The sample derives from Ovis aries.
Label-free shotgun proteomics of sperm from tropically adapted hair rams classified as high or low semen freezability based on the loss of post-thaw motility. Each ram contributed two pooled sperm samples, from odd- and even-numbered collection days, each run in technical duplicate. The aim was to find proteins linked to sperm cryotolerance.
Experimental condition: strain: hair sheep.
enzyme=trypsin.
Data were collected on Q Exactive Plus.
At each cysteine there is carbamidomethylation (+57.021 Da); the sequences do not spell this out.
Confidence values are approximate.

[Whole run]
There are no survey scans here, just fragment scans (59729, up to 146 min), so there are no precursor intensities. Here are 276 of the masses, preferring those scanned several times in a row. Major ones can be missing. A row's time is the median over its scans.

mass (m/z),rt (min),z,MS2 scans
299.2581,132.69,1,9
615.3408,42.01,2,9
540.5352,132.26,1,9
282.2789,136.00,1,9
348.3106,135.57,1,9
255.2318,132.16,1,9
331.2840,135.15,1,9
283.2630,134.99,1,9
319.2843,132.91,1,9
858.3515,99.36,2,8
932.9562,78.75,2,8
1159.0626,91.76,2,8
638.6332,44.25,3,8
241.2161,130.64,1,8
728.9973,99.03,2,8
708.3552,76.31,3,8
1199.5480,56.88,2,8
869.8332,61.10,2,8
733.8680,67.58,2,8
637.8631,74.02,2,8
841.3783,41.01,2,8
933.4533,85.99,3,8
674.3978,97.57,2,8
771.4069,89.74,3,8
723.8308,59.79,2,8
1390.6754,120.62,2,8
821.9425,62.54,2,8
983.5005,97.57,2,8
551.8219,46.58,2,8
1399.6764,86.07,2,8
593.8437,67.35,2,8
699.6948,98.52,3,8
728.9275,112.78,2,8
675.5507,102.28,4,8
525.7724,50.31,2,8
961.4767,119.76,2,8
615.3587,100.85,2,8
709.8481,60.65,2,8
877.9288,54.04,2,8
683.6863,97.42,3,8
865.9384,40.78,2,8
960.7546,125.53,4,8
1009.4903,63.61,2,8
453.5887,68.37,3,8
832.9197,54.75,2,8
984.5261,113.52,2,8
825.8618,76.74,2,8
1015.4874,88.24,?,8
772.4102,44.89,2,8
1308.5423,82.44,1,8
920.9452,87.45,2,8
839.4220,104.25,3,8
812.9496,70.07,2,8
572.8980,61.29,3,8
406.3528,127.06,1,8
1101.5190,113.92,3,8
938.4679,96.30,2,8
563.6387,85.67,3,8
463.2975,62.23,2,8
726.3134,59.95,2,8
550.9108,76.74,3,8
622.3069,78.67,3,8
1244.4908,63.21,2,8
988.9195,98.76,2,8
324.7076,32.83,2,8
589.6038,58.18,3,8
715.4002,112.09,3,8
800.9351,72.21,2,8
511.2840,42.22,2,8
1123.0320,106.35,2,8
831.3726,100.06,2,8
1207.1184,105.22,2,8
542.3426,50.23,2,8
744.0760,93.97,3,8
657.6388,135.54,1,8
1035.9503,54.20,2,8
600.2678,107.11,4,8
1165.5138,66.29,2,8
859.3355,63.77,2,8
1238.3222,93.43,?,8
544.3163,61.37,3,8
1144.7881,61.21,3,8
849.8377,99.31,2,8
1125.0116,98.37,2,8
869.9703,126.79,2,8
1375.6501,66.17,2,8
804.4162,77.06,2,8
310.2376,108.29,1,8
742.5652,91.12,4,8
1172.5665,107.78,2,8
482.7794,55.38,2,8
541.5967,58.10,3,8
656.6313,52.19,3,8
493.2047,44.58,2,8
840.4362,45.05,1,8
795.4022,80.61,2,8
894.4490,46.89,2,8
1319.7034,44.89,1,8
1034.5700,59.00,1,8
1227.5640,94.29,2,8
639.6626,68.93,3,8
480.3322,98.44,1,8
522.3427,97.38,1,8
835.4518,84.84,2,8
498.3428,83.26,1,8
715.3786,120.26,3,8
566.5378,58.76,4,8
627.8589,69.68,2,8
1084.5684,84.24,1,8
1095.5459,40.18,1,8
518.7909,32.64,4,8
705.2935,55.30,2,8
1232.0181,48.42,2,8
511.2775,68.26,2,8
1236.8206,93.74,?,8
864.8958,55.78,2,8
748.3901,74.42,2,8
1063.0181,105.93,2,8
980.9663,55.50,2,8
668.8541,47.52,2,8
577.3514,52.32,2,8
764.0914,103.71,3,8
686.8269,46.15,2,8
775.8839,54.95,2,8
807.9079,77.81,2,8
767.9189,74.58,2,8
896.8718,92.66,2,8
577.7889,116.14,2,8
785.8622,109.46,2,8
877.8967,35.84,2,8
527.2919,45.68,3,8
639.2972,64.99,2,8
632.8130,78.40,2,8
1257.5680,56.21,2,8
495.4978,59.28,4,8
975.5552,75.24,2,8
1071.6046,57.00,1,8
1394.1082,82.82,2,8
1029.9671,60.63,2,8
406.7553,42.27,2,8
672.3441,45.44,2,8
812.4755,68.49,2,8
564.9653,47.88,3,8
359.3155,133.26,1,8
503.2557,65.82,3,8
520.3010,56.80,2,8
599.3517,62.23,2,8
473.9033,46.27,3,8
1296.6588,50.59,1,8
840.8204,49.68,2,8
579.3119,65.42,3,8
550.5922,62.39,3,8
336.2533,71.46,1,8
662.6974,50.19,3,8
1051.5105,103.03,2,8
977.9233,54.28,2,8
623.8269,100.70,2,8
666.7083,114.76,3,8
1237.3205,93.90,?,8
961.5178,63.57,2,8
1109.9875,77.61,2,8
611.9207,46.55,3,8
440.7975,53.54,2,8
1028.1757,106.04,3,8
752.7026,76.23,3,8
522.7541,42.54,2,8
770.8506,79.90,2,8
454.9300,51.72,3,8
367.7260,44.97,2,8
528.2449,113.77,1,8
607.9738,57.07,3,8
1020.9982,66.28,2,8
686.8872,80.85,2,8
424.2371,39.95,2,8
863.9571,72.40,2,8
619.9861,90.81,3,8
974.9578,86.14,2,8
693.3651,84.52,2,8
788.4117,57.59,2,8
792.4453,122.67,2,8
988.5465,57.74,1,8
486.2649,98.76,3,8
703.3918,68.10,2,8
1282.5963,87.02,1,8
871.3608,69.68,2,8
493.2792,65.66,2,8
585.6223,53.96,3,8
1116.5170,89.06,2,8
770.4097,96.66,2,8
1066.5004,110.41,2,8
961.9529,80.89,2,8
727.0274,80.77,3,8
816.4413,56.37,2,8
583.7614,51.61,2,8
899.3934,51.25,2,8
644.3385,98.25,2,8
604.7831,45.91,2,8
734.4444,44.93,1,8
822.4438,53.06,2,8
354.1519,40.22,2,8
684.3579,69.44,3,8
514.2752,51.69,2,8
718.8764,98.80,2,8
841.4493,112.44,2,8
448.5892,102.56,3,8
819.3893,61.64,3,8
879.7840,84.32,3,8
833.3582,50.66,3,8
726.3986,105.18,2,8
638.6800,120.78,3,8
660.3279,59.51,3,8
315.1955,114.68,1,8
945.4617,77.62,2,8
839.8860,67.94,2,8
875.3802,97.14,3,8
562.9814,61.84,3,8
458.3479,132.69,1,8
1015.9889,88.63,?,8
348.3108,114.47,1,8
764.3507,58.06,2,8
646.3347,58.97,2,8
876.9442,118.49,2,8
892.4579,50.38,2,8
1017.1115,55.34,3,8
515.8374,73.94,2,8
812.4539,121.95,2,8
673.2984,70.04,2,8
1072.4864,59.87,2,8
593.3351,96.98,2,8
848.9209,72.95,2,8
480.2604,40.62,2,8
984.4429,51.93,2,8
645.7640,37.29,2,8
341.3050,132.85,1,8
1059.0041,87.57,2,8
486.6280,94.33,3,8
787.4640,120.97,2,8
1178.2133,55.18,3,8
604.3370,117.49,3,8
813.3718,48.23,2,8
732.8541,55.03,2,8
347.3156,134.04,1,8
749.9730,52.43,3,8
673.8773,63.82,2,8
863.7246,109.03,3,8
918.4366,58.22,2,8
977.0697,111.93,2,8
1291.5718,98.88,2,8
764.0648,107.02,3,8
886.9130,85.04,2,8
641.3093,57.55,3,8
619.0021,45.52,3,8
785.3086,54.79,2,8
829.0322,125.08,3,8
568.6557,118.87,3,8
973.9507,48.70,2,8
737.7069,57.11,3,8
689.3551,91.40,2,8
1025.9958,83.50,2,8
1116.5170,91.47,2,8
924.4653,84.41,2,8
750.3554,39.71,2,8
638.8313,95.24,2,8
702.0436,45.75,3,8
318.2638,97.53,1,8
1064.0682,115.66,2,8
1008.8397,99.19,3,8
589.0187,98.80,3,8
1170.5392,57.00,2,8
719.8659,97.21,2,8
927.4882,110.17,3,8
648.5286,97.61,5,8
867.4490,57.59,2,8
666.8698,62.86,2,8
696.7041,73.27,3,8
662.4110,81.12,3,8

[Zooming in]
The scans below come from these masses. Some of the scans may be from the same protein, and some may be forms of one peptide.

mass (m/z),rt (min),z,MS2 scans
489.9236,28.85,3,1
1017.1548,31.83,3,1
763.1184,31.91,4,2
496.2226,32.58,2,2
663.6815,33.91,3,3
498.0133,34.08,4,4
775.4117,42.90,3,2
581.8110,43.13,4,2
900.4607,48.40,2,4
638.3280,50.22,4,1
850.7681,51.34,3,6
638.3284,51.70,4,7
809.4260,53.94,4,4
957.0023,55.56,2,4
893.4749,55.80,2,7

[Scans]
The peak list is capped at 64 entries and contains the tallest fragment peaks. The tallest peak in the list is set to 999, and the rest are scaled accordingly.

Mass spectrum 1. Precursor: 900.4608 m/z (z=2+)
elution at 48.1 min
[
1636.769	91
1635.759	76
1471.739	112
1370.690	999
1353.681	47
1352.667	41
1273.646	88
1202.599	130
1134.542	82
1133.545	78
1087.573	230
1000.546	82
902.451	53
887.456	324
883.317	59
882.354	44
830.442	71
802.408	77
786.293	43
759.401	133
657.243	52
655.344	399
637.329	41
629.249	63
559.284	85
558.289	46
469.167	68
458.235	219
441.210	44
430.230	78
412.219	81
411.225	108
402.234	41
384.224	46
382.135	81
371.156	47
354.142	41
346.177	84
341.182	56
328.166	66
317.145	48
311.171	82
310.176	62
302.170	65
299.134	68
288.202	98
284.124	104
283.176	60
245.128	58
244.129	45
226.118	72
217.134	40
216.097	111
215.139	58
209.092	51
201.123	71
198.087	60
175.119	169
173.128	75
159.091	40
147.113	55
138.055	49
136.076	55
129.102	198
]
Likeliest peptide: GASLTPADSLGASLTPADR
How sure: almost certain
Peak identities: 1370.690 [y14], 655.344 [y6-17], 887.456 [y9], 1087.573 [y11], 458.235 [y4], 175.119 [y1], 759.401 [y7], 1202.599 [y12], 1471.739 [y15], 216.097 [b3], 284.124 [internal PAD], 1273.646 [y13], 559.284 [y5], 1000.546 [y10], 311.171 [b4-18], 412.219 [b5-18], 430.230 [b5], 173.128 [internal SL-28], 201.123 [internal SL], 830.442 [y8], 302.170 [internal SLT], 198.087 [b3-18], 215.139 [internal LT], 371.156 [internal PADS], 1353.681 [y14-17], 441.210 [y4-17], 402.234 [a5], 637.329 [y13^2], 1352.667 [y14-18]

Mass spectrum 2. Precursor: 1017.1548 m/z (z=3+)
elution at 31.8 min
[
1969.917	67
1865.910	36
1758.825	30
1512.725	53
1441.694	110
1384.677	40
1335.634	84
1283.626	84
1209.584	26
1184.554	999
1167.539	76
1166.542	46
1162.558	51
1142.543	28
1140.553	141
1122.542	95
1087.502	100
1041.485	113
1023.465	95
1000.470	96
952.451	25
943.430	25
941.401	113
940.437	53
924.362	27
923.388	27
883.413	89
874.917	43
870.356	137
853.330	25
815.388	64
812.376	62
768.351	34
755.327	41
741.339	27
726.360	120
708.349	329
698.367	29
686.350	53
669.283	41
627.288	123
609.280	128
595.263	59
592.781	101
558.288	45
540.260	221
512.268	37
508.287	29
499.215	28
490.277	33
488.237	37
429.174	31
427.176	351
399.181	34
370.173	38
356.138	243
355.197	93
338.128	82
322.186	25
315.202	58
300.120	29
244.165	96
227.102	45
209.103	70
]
Likeliest peptide: SMHAISVPEKPDSSAAGTVPSGQEQQDAPK
How sure: almost certain
Peak identities: 1184.554 [y11], 427.176 [b4], 708.349 [b7-18], 356.138 [b3], 540.260 [b5], 609.280 [b6-18], 627.288 [b6], 726.360 [b7], 1441.694 [y14], 592.781 [y11^2], 1087.502 [y10], 244.165 [y2], 1000.470 [y9], 355.197 [internal PEK], 1283.626 [y12], 338.128 [b3-18], 209.103 [internal HA], 1969.917 [y20], 815.388 [y7], 315.202 [y3], 1512.725 [y15], 686.350 [y6], 1162.558 [y23^2], 1166.542 [y11-18], 227.102 [internal PE], 558.288 [y5], 874.917 [b18-18^2], 1384.677 [y13], 370.173 [internal PSGQ], 512.268 [a5], 1865.910 [b19], 399.181 [a4], 300.120 [internal PDS], 698.367 [a7], 499.215 [internal PSGQE], 322.186 [internal HAI], 952.451 [b9]

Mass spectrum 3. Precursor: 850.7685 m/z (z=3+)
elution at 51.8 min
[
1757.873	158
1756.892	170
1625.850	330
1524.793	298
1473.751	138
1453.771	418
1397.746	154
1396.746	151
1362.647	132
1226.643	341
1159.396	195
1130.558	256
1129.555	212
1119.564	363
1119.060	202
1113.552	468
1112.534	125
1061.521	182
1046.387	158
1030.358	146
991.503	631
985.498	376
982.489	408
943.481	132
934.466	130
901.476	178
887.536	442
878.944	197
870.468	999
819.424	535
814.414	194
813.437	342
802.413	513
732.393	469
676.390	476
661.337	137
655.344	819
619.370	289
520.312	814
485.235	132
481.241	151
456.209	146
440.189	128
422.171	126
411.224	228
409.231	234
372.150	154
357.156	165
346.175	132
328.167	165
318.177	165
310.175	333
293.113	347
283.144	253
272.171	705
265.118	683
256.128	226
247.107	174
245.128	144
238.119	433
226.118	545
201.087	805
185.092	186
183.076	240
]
Likeliest peptide: EAIPSAPQMTAGGLIQN[Deamidated]GHGPLHPR
How sure: almost certain
Peak identities: 870.468 [y8], 201.087 [b2], 272.171 [y2], 991.503 [y19^2], 226.118 [internal PQ], 676.390 [y6], 1113.552 [y10], 238.119 [internal PSA-18], 1453.771 [y14], 982.489 [y19-18^2], 985.498 [y9], 1119.564 [y22^2 13C], 813.437 [y7], 1226.643 [y11], 1625.850 [y16], 1524.793 [y15], 619.370 [y5], 183.076 [b2-18], 409.231 [y3], 411.224 [b4], 256.128 [internal PSA], 1119.060 [y22^2], 878.944 [y17^2], 185.092 [internal PS], 1061.521 [y21-18^2], 1756.892 [y17], 1397.746 [y13 13C], 481.241 [internal PSAPQ], 1396.746 [y13], 934.466 [y18-17^2]

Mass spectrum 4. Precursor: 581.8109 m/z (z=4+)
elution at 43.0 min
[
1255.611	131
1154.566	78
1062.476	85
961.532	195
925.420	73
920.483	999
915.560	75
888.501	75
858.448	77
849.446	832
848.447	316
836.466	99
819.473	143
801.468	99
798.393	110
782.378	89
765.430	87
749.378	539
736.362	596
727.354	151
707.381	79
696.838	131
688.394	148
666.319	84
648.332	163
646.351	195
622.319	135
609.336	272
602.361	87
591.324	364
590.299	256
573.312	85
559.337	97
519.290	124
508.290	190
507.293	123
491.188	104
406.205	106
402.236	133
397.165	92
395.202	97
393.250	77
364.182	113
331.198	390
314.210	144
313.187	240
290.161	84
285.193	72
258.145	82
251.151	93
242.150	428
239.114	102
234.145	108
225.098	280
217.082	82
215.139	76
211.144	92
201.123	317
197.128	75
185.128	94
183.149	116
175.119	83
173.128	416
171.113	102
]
Likeliest peptide: HSLGLTPIIHTNELAHGMAPSK
How sure: almost certain
Peak identities: 849.446 [y16-18^2], 331.198 [y3], 591.324 [b6-18], 225.098 [b2], 609.336 [b6], 590.299 [y6], 313.187 [y3-18], 508.290 [b5], 727.354 [y7], 819.473 [b8], 402.236 [y4], 1255.611 [y12], 696.838 [y13^2], 364.182 [y7^2], 798.393 [y8], 234.145 [y2], 801.468 [b8-18], 395.202 [b4], 397.165 [internal AHGM], 258.145 [internal SLG], 707.381 [b13^2], 1154.566 [y11], 858.448 [y16^2]
Apparently also in the isolation window: AGIALNDNFVK (2+, m/z 581.32): 242.150 [b3], 393.250 [y3], 507.293 [y4], 622.319 [y5], 736.362 [y6], 920.483 [y8]

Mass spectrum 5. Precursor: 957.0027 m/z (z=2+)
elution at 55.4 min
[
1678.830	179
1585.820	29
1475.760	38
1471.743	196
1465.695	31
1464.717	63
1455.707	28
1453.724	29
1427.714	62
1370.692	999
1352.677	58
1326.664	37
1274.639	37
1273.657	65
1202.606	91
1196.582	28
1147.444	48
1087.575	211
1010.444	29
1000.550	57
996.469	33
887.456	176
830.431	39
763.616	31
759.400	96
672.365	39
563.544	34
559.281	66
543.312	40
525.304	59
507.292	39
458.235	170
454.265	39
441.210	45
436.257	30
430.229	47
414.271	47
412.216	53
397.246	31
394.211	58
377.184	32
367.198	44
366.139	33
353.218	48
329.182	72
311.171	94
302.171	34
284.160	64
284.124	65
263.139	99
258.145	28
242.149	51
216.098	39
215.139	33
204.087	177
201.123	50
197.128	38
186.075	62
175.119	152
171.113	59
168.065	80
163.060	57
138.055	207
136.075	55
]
Against scan 1, the neutral mass is about 113.08 Da heavier. Recurring here: scan 1's y7, y8, y9, y10, y11, y12, y14 and y15. Shifted by that mass: that scan's b3 to 329.182 (b4 here), b5 to 543.312 (b6 here).
Likeliest peptide: LGASLTPADSLGASLTPADR
How sure: almost certain
Peak identities: 1370.692 [y14], 1087.575 [y11], 1471.743 [y15], 887.456 [y9], 458.235 [y4], 175.119 [y1], 759.400 [y7], 311.171 [b4-18], 1202.606 [y12], 329.182 [b4], 559.281 [y5], 284.124 [internal PAD], 284.160 [internal SLT-18], 171.113 [b2], 525.304 [b6-18], 1352.677 [y14-18], 1000.550 [y10], 242.149 [b3], 201.123 [internal SL], 441.210 [y4-17], 543.312 [b6], 830.431 [y8], 672.365 [y6], 216.098 [internal GAS], 197.128 [internal LT-18], 302.171 [internal SLT], 215.139 [internal LT], 1453.724 [y15-18], 258.145 [internal SLG]

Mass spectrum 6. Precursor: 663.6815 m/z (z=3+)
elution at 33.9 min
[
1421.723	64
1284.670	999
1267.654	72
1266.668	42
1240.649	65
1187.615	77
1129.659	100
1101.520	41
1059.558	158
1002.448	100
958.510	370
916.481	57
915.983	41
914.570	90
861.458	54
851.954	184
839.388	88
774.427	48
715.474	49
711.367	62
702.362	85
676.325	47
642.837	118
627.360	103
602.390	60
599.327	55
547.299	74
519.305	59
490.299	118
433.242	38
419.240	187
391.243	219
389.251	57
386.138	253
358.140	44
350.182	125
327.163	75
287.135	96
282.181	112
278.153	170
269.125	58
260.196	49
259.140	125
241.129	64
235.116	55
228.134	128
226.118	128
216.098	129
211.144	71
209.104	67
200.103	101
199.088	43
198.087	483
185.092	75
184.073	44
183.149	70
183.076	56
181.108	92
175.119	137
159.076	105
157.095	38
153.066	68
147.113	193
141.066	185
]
Likeliest peptide: GTGAPLAHPQTPSFHTTLR
How sure: almost certain
Peak identities: 1284.670 [y11], 198.087 [b3-18], 958.510 [y8], 419.240 [internal PLAH], 141.066 [b2-18], 851.954 [y15^2], 1059.558 [y9], 175.119 [y1], 216.098 [b3], 226.118 [internal PQ], 259.140 [a4], 490.299 [y4], 642.837 [y11^2], 282.181 [internal APL], 159.076 [b2], 627.360 [y5], 287.135 [b4], 181.108 [internal AH-28], 702.362 [y12-18^2], 1187.615 [y10], 185.092 [internal PS], 1267.654 [y11-17], 211.144 [internal PL], 183.149 [internal PL-28], 209.104 [internal AH], 1421.723 [y12], 711.367 [y12^2], 269.125 [b4-18], 389.251 [y3], 916.481 [y17^2 13C], 861.458 [y7], 774.427 [y6], 199.088 [b3-18 13C], 1266.668 [y11-18], 915.983 [y17^2], 157.095 [internal PS-28]

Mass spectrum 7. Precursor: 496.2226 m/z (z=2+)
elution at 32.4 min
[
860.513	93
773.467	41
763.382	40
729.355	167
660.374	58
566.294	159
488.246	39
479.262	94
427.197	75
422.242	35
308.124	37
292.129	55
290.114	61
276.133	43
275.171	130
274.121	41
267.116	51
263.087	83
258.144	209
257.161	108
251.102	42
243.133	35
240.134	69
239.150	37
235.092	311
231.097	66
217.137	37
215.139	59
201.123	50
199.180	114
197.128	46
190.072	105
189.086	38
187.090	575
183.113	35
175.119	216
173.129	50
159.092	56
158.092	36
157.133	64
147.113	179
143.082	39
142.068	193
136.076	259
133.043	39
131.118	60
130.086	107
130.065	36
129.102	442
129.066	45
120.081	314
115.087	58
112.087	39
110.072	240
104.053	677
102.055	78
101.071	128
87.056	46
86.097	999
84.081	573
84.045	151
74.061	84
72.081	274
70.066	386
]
Likeliest peptide: MMYSGFQK
How sure: almost certain
Peak identities: 104.053 [immonium M], 84.081 [immonium K-17], 129.102 [y1-18], 120.081 [immonium F], 235.092 [a2], 136.076 [immonium Y], 258.144 [y2-17], 147.113 [y1], 729.355 [y6], 566.294 [y5], 84.045 [immonium Q-17], 275.171 [y2], 101.071 [immonium Q], 257.161 [y2-18], 130.086 [y1-17], 479.262 [y4], 263.087 [b2], 240.134 [y4^2], 290.114 [internal YSG-18], 292.129 [internal SGF], 274.121 [internal SGF-18], 308.124 [internal YSG], 422.242 [y3]

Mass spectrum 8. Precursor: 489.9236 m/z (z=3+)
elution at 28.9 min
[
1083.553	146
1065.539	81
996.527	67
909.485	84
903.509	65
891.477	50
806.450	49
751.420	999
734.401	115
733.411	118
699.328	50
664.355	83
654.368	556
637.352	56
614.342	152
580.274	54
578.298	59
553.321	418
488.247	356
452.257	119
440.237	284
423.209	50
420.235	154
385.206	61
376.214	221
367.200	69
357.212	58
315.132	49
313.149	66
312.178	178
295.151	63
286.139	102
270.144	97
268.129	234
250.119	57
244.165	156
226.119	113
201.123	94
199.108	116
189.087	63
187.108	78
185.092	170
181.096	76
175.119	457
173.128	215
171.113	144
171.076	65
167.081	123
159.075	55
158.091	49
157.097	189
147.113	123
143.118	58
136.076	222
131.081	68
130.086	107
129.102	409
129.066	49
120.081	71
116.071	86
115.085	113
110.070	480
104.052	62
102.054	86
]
Likeliest peptide: PSTVSSGTPTLQHR
How sure: almost certain
Peak identities: 751.420 [y6], 654.368 [y5], 110.070 [immonium H], 175.119 [y1], 553.321 [y4], 440.237 [y3], 268.129 [b3-18], 376.214 [y6^2], 173.128 [internal TV-28], 157.097 [a2], 312.178 [y2], 185.092 [b2], 1083.553 [y10], 171.113 [internal TP-28], 167.081 [b2-18], 733.411 [y6-18], 199.108 [internal TP], 734.401 [y6-17], 286.139 [b3], 201.123 [internal TV], 909.485 [y8], 1065.539 [y10-18], 187.108 [internal VS], 181.096 [internal TP-18], 367.200 [b4-18], 131.081 [internal GT-28], 996.527 [y9], 171.076 [internal ST-18], 189.087 [internal ST], 295.151 [y2-17], 385.206 [b4], 357.212 [a4], 159.075 [internal GT], 891.477 [y8-18], 699.328 [b8-18], 423.209 [y3-17], 158.091 [y1-17]

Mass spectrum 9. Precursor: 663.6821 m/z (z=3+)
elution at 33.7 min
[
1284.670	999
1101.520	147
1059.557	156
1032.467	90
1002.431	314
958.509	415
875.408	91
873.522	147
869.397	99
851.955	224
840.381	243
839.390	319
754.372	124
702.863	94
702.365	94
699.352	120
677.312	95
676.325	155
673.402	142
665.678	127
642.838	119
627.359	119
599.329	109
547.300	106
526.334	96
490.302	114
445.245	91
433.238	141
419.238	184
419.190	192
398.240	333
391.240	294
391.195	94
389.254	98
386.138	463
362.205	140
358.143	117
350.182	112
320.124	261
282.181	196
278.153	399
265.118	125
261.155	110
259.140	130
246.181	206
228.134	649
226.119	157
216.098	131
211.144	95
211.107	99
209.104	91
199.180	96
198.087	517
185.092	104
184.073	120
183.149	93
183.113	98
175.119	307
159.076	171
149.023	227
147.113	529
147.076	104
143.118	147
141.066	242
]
Same precursor as scan 6 and at about the same time. Shared peaks include scan 6's y3, y4, y5, y8, y9, y11, y11^2 and y15^2.
Likeliest peptide: GTGAPLAHPQTPSFHTTLR
How sure: almost certain
Peak identities: 1284.670 [y11], 198.087 [b3-18], 958.509 [y8], 175.119 [y1], 141.066 [b2-18], 851.955 [y15^2], 282.181 [internal APL], 419.238 [internal PLAH], 159.076 [b2], 226.119 [internal GAP], 1059.557 [y9], 216.098 [b3], 642.838 [y11^2], 627.359 [y5], 490.302 [y4], 389.254 [y3], 702.863 [y12-18^2 13C], 702.365 [y12-18^2]

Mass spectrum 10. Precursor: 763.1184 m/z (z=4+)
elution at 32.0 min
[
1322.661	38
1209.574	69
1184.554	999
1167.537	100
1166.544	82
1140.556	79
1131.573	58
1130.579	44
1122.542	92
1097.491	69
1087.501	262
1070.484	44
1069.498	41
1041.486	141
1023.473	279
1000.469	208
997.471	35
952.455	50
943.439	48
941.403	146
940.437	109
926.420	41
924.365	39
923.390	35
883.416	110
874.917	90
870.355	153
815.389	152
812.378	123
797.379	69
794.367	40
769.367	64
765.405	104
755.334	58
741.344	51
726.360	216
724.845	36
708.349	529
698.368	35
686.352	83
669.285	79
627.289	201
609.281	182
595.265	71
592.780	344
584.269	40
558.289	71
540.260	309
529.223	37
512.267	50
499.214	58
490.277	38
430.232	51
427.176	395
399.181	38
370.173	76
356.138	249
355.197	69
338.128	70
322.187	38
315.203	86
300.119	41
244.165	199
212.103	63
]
The same neutral mass as scan 2, in a different charge state and at about the same time. Recurring here: scan 2's y3, y5, y6, y7, y9, y10, y11 and y11^2.
Likeliest peptide: SMHAISVPEKPDSSAAGTVPSGQEQQDAPK
How sure: almost certain
Peak identities: 1184.554 [y11], 708.349 [b7-18], 427.176 [b4], 592.780 [y11^2], 540.260 [b5], 1087.501 [y10], 356.138 [b3], 726.360 [b7], 1000.469 [y9], 627.289 [b6], 244.165 [y2], 609.281 [b6-18], 815.389 [y7], 1167.537 [y11-17], 874.917 [b18-18^2], 315.203 [y3], 686.352 [y6], 1166.544 [y11-18], 370.173 [internal PSGQ], 558.289 [y5], 338.128 [b3-18], 355.197 [internal PEK], 797.379 [y7-18], 769.367 [b15^2], 499.214 [internal PSGQE], 430.232 [y4], 952.455 [b9], 512.267 [a5], 943.439 [y8], 300.119 [internal PDS], 926.420 [y8-17], 1069.498 [y10-18], 584.269 [y11-17^2], 322.187 [internal HAI], 399.181 [a4], 529.223 [internal PDSSAA], 724.845 [b14-18^2], 698.368 [a7]

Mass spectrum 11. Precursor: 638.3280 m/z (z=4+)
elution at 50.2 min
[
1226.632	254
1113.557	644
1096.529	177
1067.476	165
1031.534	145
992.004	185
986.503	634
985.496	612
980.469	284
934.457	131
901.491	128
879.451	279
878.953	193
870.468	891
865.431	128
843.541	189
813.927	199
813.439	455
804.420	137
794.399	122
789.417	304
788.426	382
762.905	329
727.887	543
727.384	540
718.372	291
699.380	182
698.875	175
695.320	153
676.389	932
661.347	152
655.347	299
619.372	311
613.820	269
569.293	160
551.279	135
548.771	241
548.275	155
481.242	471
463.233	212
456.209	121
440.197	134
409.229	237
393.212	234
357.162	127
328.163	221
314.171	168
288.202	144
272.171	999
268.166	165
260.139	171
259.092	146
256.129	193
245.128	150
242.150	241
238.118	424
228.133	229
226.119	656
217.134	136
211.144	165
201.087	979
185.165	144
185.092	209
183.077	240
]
Same neutral mass as scan 3, at another charge, but 2 min earlier. The peaks in common include scan 3's y5, y6, y7, y8, y9, y10, y11 and y17^2.
Likeliest peptide: EAIPSAPQMTAGGLIQN[Deamidated]GHGPLHPR
How sure: almost certain
Peak identities: 272.171 [y2], 201.087 [b2], 676.389 [y6], 870.468 [y8], 226.119 [internal PQ], 1113.557 [y10], 986.503 [y9 13C], 985.496 [y9], 727.887 [y14^2 13C], 727.384 [y14^2], 481.242 [internal PSAPQ], 813.439 [y7], 238.118 [internal PSA-18], 762.905 [y15^2], 619.372 [y5], 879.451 [y17^2 13C], 613.820 [y11^2], 1226.632 [y11], 548.771 [y10-17^2], 242.150 [internal IQ], 183.077 [b2-18], 409.229 [y3], 393.212 [b4-18], 228.133 [internal GGL], 185.092 [internal PS], 878.953 [y17^2], 256.129 [internal PSA], 699.380 [y13^2 13C], 1096.529 [y10-17], 698.875 [y13^2], 314.171 [b3], 211.144 [internal IP], 268.166 [internal GPL], 569.293 [b6], 661.347 [y19^3], 804.420 [y16-18^2], 551.279 [b6-18], 934.457 [y18-17^2], 794.399 [b8]

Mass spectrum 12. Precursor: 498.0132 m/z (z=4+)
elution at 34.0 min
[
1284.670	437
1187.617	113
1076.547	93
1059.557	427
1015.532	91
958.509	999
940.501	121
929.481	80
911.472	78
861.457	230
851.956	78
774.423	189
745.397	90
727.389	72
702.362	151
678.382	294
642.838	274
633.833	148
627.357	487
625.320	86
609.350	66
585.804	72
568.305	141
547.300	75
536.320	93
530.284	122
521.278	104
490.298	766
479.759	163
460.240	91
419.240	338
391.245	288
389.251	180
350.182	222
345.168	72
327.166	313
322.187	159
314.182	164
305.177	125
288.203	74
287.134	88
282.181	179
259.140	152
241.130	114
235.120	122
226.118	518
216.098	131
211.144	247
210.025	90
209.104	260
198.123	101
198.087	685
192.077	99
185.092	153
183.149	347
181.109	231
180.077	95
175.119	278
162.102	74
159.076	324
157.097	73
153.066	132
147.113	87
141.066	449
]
Same neutral mass as scan 9, in a different charge state and at about the same time. The peaks in common include scan 9's y3, y4, y5, y8, y9, y11, y11^2 and y15^2.
Likeliest peptide: GTGAPLAHPQTPSFHTTLR
How sure: almost certain
Peak identities: 958.509 [y8], 490.298 [y4], 198.087 [b3-18], 226.118 [internal PQ], 627.357 [y5], 141.066 [b2-18], 1284.670 [y11], 1059.557 [y9], 183.149 [internal PL-28], 419.240 [internal PLAH], 159.076 [b2], 327.166 [internal PQT], 175.119 [y1], 642.838 [y11^2], 209.104 [internal AH], 211.144 [internal PL], 181.109 [internal AH-28], 861.457 [y7], 774.423 [y6], 389.251 [y3], 282.181 [internal APL], 314.182 [y5^2], 479.759 [y8^2], 322.187 [internal LAH], 185.092 [internal PS], 259.140 [a4], 702.362 [y12-18^2], 633.833 [y11-18^2], 568.305 [b7], 216.098 [b3], 305.177 [y5-18^2], 530.284 [y9^2], 235.120 [internal HP], 940.501 [y8-18], 1187.617 [y10], 521.278 [y9-18^2], 198.123 [internal PQ-28], 287.134 [b4], 851.956 [y15^2], 288.203 [y2], 157.097 [internal PS-28], 585.804 [y10-17^2], 609.350 [y5-18]

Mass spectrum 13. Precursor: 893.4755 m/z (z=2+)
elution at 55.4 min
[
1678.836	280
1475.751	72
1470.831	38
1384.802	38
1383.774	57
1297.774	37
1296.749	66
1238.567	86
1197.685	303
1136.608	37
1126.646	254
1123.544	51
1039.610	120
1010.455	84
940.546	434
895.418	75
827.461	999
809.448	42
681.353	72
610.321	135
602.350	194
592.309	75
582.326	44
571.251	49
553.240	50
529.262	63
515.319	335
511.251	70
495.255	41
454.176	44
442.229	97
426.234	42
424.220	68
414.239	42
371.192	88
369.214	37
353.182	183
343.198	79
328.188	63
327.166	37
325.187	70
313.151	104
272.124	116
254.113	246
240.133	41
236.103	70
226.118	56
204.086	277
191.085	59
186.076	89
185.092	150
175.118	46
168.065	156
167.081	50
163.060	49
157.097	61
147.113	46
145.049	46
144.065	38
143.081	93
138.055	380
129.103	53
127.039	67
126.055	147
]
Likeliest peptide: SMPSSVASVLPQSPSLAK
How sure: almost certain
Peak identities: 827.461 [y8], 940.546 [y9], 515.319 [y5], 1197.685 [y12], 1126.646 [y11], 254.113 [internal PSS-18], 602.350 [y6], 610.321 [internal PQSPSL], 1039.610 [y10], 272.124 [internal PSS], 313.151 [internal PQS], 442.229 [internal PSSVA], 371.192 [internal PSSV], 1296.749 [y13], 529.262 [internal PSSVAS], 191.085 [a2], 1383.774 [y14], 129.103 [y1-18], 571.251 [b6-18], 147.113 [y1], 426.234 [internal LPQS], 809.448 [y8-18], 369.214 [internal PSLA]

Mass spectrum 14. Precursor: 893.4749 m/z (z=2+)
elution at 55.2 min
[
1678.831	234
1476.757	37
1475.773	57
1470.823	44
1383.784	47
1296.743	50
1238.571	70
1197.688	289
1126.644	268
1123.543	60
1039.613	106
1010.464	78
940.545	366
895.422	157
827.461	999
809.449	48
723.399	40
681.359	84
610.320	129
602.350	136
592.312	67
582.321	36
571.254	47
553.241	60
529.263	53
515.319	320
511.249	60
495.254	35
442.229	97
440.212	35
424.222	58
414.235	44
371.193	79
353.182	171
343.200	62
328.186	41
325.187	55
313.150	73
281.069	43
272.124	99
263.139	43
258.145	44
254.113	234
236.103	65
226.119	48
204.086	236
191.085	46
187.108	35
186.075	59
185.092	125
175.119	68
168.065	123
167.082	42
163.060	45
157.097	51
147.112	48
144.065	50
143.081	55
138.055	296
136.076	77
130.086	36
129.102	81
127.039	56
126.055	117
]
The same precursor as scan 13 and at about the same time. Shared peaks include scan 13's y6, y8, y9, y10, y11, y12, y13 and y14.
Likeliest peptide: SMPSSVASVLPQSPSLAK
How sure: almost certain
Peak identities: 827.461 [y8], 940.545 [y9], 515.319 [y5], 1197.688 [y12], 1126.644 [y11], 254.113 [internal PSS-18], 602.350 [y6], 610.320 [internal PQSPSL], 185.092 [internal PS], 1039.613 [y10], 272.124 [internal PSS], 442.229 [internal PSSVA], 129.102 [y1-18], 371.193 [internal PSSV], 313.150 [internal PQS], 529.263 [internal PSSVAS], 157.097 [internal PS-28], 1296.743 [y13], 147.112 [y1], 226.119 [internal PQ], 809.449 [y8-18], 571.254 [b6-18], 1383.784 [y14], 191.085 [a2], 258.145 [internal SVA], 1470.823 [y15], 167.082 [internal PS-18], 130.086 [y1-17], 187.108 [internal SV]

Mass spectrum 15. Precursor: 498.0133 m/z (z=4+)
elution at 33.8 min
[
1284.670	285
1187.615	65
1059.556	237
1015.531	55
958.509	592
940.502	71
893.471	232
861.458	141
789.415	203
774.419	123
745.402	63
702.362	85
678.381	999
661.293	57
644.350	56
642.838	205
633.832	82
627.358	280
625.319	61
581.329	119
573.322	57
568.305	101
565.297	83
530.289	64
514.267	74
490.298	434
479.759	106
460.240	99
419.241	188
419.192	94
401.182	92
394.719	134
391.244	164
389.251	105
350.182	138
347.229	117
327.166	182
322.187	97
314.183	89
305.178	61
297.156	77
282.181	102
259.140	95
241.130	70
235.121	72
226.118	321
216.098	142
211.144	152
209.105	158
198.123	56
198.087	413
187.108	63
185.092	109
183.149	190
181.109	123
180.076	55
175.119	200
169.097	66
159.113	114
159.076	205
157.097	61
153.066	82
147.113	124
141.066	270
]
The same neutral mass as scan 9, at another charge and at about the same time. Recurring here: that scan's y1, y3, y4, y5, y8, y9, y11 and y11^2.
Likeliest peptide: GTGAPLAHPQTPSFHTTLR
How sure: almost certain
Peak identities: 958.509 [y8], 490.298 [y4], 198.087 [b3-18], 226.118 [internal PQ], 1284.670 [y11], 627.358 [y5], 141.066 [b2-18], 1059.556 [y9], 159.076 [b2], 642.838 [y11^2], 175.119 [y1], 183.149 [internal PL-28], 419.241 [internal PLAH], 327.166 [internal PQT], 209.105 [internal AH], 211.144 [internal PL], 216.098 [b3], 861.458 [y7], 774.419 [y6], 181.109 [internal AH-28], 185.092 [internal PS], 479.759 [y8^2], 389.251 [y3], 282.181 [internal APL], 568.305 [b7], 322.187 [internal LAH], 314.183 [y5^2], 702.362 [y12-18^2], 633.832 [y11-18^2], 940.502 [y8-18], 169.097 [internal AP], 1187.615 [y10], 157.097 [internal PS-28], 305.178 [y5-18^2], 644.350 [internal PLAHPQ], 198.123 [internal PQ-28]
Apparently also in the isolation window: VSQPSFSIK (2+, m/z 496.77): 147.113 [y1], 187.108 [b2], 347.229 [y3], 581.329 [y5], 678.381 [y6], 893.471 [y8]

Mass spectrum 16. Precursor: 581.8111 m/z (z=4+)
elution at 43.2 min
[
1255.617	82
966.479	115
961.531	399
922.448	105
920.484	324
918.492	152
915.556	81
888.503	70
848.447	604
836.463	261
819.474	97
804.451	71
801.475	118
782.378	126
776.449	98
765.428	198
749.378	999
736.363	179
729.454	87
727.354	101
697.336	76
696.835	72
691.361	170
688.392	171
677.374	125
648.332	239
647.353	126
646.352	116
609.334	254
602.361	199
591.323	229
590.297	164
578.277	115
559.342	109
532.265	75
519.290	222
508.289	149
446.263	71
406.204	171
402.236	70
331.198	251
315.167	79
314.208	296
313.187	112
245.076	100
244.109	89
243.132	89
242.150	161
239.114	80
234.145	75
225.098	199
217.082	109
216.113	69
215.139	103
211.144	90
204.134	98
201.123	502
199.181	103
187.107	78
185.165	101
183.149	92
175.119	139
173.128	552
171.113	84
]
Same precursor as scan 4 and at about the same time. Shared peaks include scan 4's b8, y2, y3, y4, y6, y7, y12 and y13^2.
Likeliest peptide: HSLGLTPIIHTNELAHGMAPSK
How sure: almost certain
Peak identities: 609.334 [b6], 331.198 [y3], 591.323 [b6-18], 225.098 [b2], 590.297 [y6], 508.289 [b5], 313.187 [y3-18], 727.354 [y7], 819.474 [b8], 1255.617 [y12], 697.336 [y13^2 13C], 234.145 [y2], 696.835 [y13^2], 402.236 [y4]

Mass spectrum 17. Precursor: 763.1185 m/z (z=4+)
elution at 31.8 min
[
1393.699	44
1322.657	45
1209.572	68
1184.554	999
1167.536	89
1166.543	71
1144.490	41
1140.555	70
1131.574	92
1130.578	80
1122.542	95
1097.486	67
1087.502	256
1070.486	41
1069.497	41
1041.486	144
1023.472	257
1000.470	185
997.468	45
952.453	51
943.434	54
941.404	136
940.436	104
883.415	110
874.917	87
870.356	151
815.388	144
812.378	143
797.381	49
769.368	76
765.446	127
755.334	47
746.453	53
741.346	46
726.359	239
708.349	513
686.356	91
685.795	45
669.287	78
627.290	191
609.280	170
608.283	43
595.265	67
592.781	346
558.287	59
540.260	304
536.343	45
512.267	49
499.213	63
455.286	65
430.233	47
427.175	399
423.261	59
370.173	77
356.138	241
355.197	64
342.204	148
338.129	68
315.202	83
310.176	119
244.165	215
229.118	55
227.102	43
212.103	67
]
The same precursor as scan 10 and at about the same time. The peaks in common include scan 10's y3, y4, y5, y7, y9, y10, y11 and y11^2.
Likeliest peptide: SMHAISVPEKPDSSAAGTVPSGQEQQDAPK
How sure: almost certain
Peak identities: 1184.554 [y11], 708.349 [b7-18], 427.175 [b4], 592.781 [y11^2], 540.260 [b5], 1087.502 [y10], 356.138 [b3], 726.359 [b7], 244.165 [y2], 627.290 [b6], 1000.470 [y9], 609.280 [b6-18], 815.388 [y7], 1167.536 [y11-17], 874.917 [b18-18^2], 315.202 [y3], 370.173 [internal PSGQ], 769.368 [b15^2], 1166.543 [y11-18], 338.129 [b3-18], 355.197 [internal PEK], 499.213 [internal PSGQE], 558.287 [y5], 952.453 [b9], 797.381 [y7-18], 512.267 [a5], 430.233 [y4], 227.102 [internal PE], 1069.497 [y10-18]

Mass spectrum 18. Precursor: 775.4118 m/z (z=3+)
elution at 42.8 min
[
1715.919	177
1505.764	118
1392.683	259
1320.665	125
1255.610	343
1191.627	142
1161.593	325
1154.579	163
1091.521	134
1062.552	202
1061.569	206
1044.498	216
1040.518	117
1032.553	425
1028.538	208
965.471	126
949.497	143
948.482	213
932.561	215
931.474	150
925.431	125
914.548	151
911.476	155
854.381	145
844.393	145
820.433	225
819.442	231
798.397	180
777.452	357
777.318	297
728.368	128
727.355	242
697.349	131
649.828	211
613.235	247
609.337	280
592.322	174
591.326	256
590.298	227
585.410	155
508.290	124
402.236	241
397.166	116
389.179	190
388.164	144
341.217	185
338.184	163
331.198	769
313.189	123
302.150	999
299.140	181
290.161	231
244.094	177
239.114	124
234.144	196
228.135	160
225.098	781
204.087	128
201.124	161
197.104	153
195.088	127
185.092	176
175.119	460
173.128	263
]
The same neutral mass as scan 4, at another charge and at about the same time. Recurring here: scan 4's y2, y3, y4, y6, y7, y8, y11 and y12.
Likeliest peptide: HSLGLTPIIHTNELAHGMAPSK
How sure: almost certain
Peak identities: 225.098 [b2], 331.198 [y3], 1255.610 [y12], 609.337 [b6], 1392.683 [y13], 591.326 [b6-18], 727.355 [y7], 402.236 [y4], 590.298 [y6], 932.561 [b9], 234.144 [y2], 798.397 [y8], 1715.919 [y16], 338.184 [b3], 1154.579 [y11], 911.476 [y9], 197.104 [a2], 914.548 [b9-18], 508.290 [b5], 313.189 [y3-18], 1505.764 [y14], 1040.518 [y10], 397.166 [internal AHGM]

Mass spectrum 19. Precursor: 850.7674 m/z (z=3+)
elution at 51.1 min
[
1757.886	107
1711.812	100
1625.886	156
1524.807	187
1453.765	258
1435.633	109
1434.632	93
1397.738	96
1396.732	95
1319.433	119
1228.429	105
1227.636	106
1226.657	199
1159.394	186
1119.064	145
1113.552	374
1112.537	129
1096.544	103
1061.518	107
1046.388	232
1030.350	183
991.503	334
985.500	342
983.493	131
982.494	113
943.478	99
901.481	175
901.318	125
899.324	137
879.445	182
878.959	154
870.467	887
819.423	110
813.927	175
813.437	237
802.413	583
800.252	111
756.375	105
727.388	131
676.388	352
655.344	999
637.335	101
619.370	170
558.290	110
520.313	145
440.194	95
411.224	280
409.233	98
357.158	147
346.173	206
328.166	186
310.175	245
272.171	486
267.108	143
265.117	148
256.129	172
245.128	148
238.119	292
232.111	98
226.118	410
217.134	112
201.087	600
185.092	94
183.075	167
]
Same neutral mass as scan 11, in a different charge state. The peaks in common include that scan's y6, y7, y8, y9, y10, y11, y14^2 and y17^2.
Likeliest peptide: EAIPSAPQMTAGGLIQN[Deamidated]GHGPLHPR
How sure: almost certain
Peak identities: 870.467 [y8], 201.087 [b2], 272.171 [y2], 226.118 [internal PQ], 1113.552 [y10], 676.388 [y6], 985.500 [y9], 991.503 [y19^2], 238.119 [internal PSA-18], 411.224 [b4], 1453.765 [y14], 813.437 [y7], 1226.657 [y11], 1524.807 [y15], 256.129 [internal PSA], 619.370 [y5], 183.075 [b2-18], 878.959 [y17^2], 357.158 [internal PQM], 1119.064 [y22^2], 727.388 [y14^2], 982.494 [y19-18^2], 1061.518 [y21-18^2], 1096.544 [y10-17], 409.233 [y3], 1397.738 [y13 13C], 1396.732 [y13], 185.092 [internal PS]

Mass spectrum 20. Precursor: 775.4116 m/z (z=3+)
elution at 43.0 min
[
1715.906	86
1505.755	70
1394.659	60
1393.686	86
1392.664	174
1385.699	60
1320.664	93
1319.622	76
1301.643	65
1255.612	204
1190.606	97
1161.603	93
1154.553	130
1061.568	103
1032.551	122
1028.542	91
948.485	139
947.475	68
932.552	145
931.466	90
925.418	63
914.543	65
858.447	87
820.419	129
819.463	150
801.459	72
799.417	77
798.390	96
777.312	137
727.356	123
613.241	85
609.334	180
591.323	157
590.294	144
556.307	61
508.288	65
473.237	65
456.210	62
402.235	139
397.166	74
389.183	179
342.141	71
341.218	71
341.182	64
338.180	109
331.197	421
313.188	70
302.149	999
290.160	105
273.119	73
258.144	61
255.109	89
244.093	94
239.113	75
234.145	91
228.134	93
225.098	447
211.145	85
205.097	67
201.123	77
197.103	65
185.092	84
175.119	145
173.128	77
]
Same precursor as scan 18 and at about the same time. Recurring here: scan 18's y4, y6, y7, y8, y12, y13, y14 and y16.
Likeliest peptide: HSLGLTPIIHTNELAHGMAPSK
How sure: almost certain
Peak identities: 225.098 [b2], 331.197 [y3], 1255.612 [y12], 609.334 [b6], 1392.664 [y13], 591.323 [b6-18], 819.463 [b8], 932.552 [b9], 590.294 [y6], 402.235 [y4], 1154.553 [y11], 727.356 [y7], 338.180 [b3], 798.390 [y8], 244.093 [internal NE], 234.145 [y2], 858.447 [y16^2], 1715.906 [y16], 211.145 [internal PI], 185.092 [internal PS], 201.123 [internal SL], 173.128 [internal SL-28], 239.113 [internal HT], 397.166 [internal AHGM], 801.459 [b8-18], 313.188 [y3-18], 1505.755 [y14], 914.543 [b9-18], 508.288 [b5], 197.103 [a2], 258.144 [internal SLG]

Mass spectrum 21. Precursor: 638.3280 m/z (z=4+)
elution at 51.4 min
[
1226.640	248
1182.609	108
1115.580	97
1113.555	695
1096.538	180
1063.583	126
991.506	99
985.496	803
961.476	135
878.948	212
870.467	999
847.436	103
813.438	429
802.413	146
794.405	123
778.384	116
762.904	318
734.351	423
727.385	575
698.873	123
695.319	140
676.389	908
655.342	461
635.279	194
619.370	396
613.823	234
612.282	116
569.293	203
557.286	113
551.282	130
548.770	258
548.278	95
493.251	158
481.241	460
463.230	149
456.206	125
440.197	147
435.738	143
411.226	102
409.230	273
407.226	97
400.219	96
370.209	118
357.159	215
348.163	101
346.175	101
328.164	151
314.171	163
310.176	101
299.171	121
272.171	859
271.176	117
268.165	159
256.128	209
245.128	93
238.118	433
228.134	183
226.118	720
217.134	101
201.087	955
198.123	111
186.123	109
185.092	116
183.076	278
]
Same precursor as scan 11. Recurring here: that scan's y9, y10, y11, y11^2, y13^2, y14^2, y15^2 and y17^2.
Likeliest peptide: EAIPSAPQMTAGGLIQN[Deamidated]GHGPLHPR
How sure: almost certain
Peak identities: 870.467 [y8], 201.087 [b2], 676.389 [y6], 272.171 [y2], 985.496 [y9], 226.118 [internal PQ], 1113.555 [y10], 727.385 [y14^2], 481.241 [internal PSAPQ], 238.118 [internal PSA-18], 619.370 [y5], 762.904 [y15^2], 183.076 [b2-18], 409.230 [y3], 548.770 [y10-17^2], 1226.640 [y11], 613.823 [y11^2], 357.159 [internal PQM], 878.948 [y17^2], 256.128 [internal PSA], 569.293 [b6], 228.134 [internal GGL], 1096.538 [y10-17], 314.171 [b3], 268.165 [internal GPL], 493.251 [y9^2], 435.738 [y8^2], 551.282 [b6-18], 794.405 [b8], 698.873 [y13^2], 299.171 [internal AGGL], 612.282 [internal PSAPQM], 185.092 [internal PS], 557.286 [y10^2], 198.123 [internal PQ-28], 411.226 [b4], 991.506 [y19^2], 407.226 [y7^2]

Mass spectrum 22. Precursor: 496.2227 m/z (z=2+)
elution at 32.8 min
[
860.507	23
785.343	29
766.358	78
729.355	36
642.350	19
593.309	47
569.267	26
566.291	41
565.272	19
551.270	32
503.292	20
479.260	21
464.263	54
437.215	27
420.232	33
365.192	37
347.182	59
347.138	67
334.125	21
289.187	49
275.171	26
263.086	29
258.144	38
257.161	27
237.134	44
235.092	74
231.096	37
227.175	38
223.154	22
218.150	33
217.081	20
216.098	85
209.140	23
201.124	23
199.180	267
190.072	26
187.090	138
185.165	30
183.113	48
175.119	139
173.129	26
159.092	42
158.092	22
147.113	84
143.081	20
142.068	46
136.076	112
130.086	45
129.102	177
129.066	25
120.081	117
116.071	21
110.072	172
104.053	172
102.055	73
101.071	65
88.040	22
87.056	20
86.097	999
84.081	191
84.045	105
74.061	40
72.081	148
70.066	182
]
The same precursor as scan 7 and at about the same time. Shared peaks include scan 7's b2, y1, y2, y4, y5 and y6.
Likeliest peptide: MMYSGFQK
How sure: almost certain
Peak identities: 84.081 [immonium K-17], 129.102 [y1-18], 104.053 [immonium M], 120.081 [immonium F], 136.076 [immonium Y], 84.045 [immonium Q-17], 147.113 [y1], 235.092 [a2], 101.071 [immonium Q], 130.086 [y1-17], 566.291 [y5], 258.144 [y2-17], 729.355 [y6], 263.086 [b2], 257.161 [y2-18], 275.171 [y2], 479.260 [y4]

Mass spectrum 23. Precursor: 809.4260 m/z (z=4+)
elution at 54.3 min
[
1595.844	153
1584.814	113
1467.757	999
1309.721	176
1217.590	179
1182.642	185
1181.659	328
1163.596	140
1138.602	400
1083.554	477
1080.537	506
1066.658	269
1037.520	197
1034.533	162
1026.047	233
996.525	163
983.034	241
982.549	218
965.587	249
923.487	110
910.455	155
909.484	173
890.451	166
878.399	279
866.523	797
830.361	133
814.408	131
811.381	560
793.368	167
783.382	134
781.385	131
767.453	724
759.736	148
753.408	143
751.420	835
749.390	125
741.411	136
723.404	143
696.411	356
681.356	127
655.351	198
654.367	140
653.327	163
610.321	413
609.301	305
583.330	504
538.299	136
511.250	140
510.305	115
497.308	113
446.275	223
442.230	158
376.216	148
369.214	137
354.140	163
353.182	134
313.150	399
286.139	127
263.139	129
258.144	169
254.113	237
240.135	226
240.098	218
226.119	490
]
Relative to scan 8, this peptide measures about 1766.93 Da heavier. The peaks in common include scan 8's y5, y6, y6^2, y8, y9 and y10.
Likeliest peptide: SMPSSVASVLPQSPSLAKPSTVSSGTPTLQHR
How sure: highly likely
Peak identities: 1467.757 [y14], 751.420 [y6], 1083.554 [y10], 610.321 [internal PQSPSL], 1138.602 [y22^2], 313.150 [internal PQS], 1026.047 [y20^2], 240.135 [internal SVA-18], 982.549 [y19^2], 655.351 [y19^3], 1182.642 [y11], 909.484 [y8], 258.144 [internal SVA], 996.525 [y9], 442.230 [internal PSSVA], 1595.844 [y15], 376.216 [y6^2], 1163.596 [b24^2], 654.367 [y5], 369.214 [internal PSLA], 286.139 [internal PST], 497.308 [internal PSLAK]

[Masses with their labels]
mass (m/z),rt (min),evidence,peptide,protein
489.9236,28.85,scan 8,PSTVSSGTPTLQHR,IQCN
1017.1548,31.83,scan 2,SMHAISVPEKPDSSAAGTVPSGQEQQDAPK,IQCN
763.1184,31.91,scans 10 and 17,SMHAISVPEKPDSSAAGTVPSGQEQQDAPK,IQCN
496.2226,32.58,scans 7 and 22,MMYSGFQK,IQCN
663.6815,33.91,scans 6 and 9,GTGAPLAHPQTPSFHTTLR,IQCN
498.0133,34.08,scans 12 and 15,GTGAPLAHPQTPSFHTTLR,IQCN
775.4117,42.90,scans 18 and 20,HSLGLTPIIHTNELAHGMAPSK,IQCN
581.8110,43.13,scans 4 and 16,HSLGLTPIIHTNELAHGMAPSK,IQCN
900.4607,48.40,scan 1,GASLTPADSLGASLTPADR,IQCN
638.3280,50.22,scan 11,EAIPSAPQMTAGGLIQN[Deamidated]GHGPLHPR,IQCN
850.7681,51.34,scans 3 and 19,EAIPSAPQMTAGGLIQN[Deamidated]GHGPLHPR,IQCN
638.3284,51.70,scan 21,EAIPSAPQMTAGGLIQN[Deamidated]GHGPLHPR,IQCN
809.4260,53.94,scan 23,SMPSSVASVLPQSPSLAKPSTVSSGTPTLQHR,IQCN
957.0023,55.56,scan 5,LGASLTPADSLGASLTPADR,IQCN
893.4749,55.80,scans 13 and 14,SMPSSVASVLPQSPSLAK,IQCN

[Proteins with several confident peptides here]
- Scans 1, 2, 3, 4, 5, 6, 7, 8, 9, 10, 11, 12, 13, 14, 15, 16, 17, 18, 19, 20, 21, 22 and 23: 10 peptides of Uncharacterized protein (IQCN, A0AC11ESG5). These scans cover residues 2819-2850, 2876-2894, 2974-3006, 3011-3040, 3048-3069 and 3284-3303 of its 3692 residues.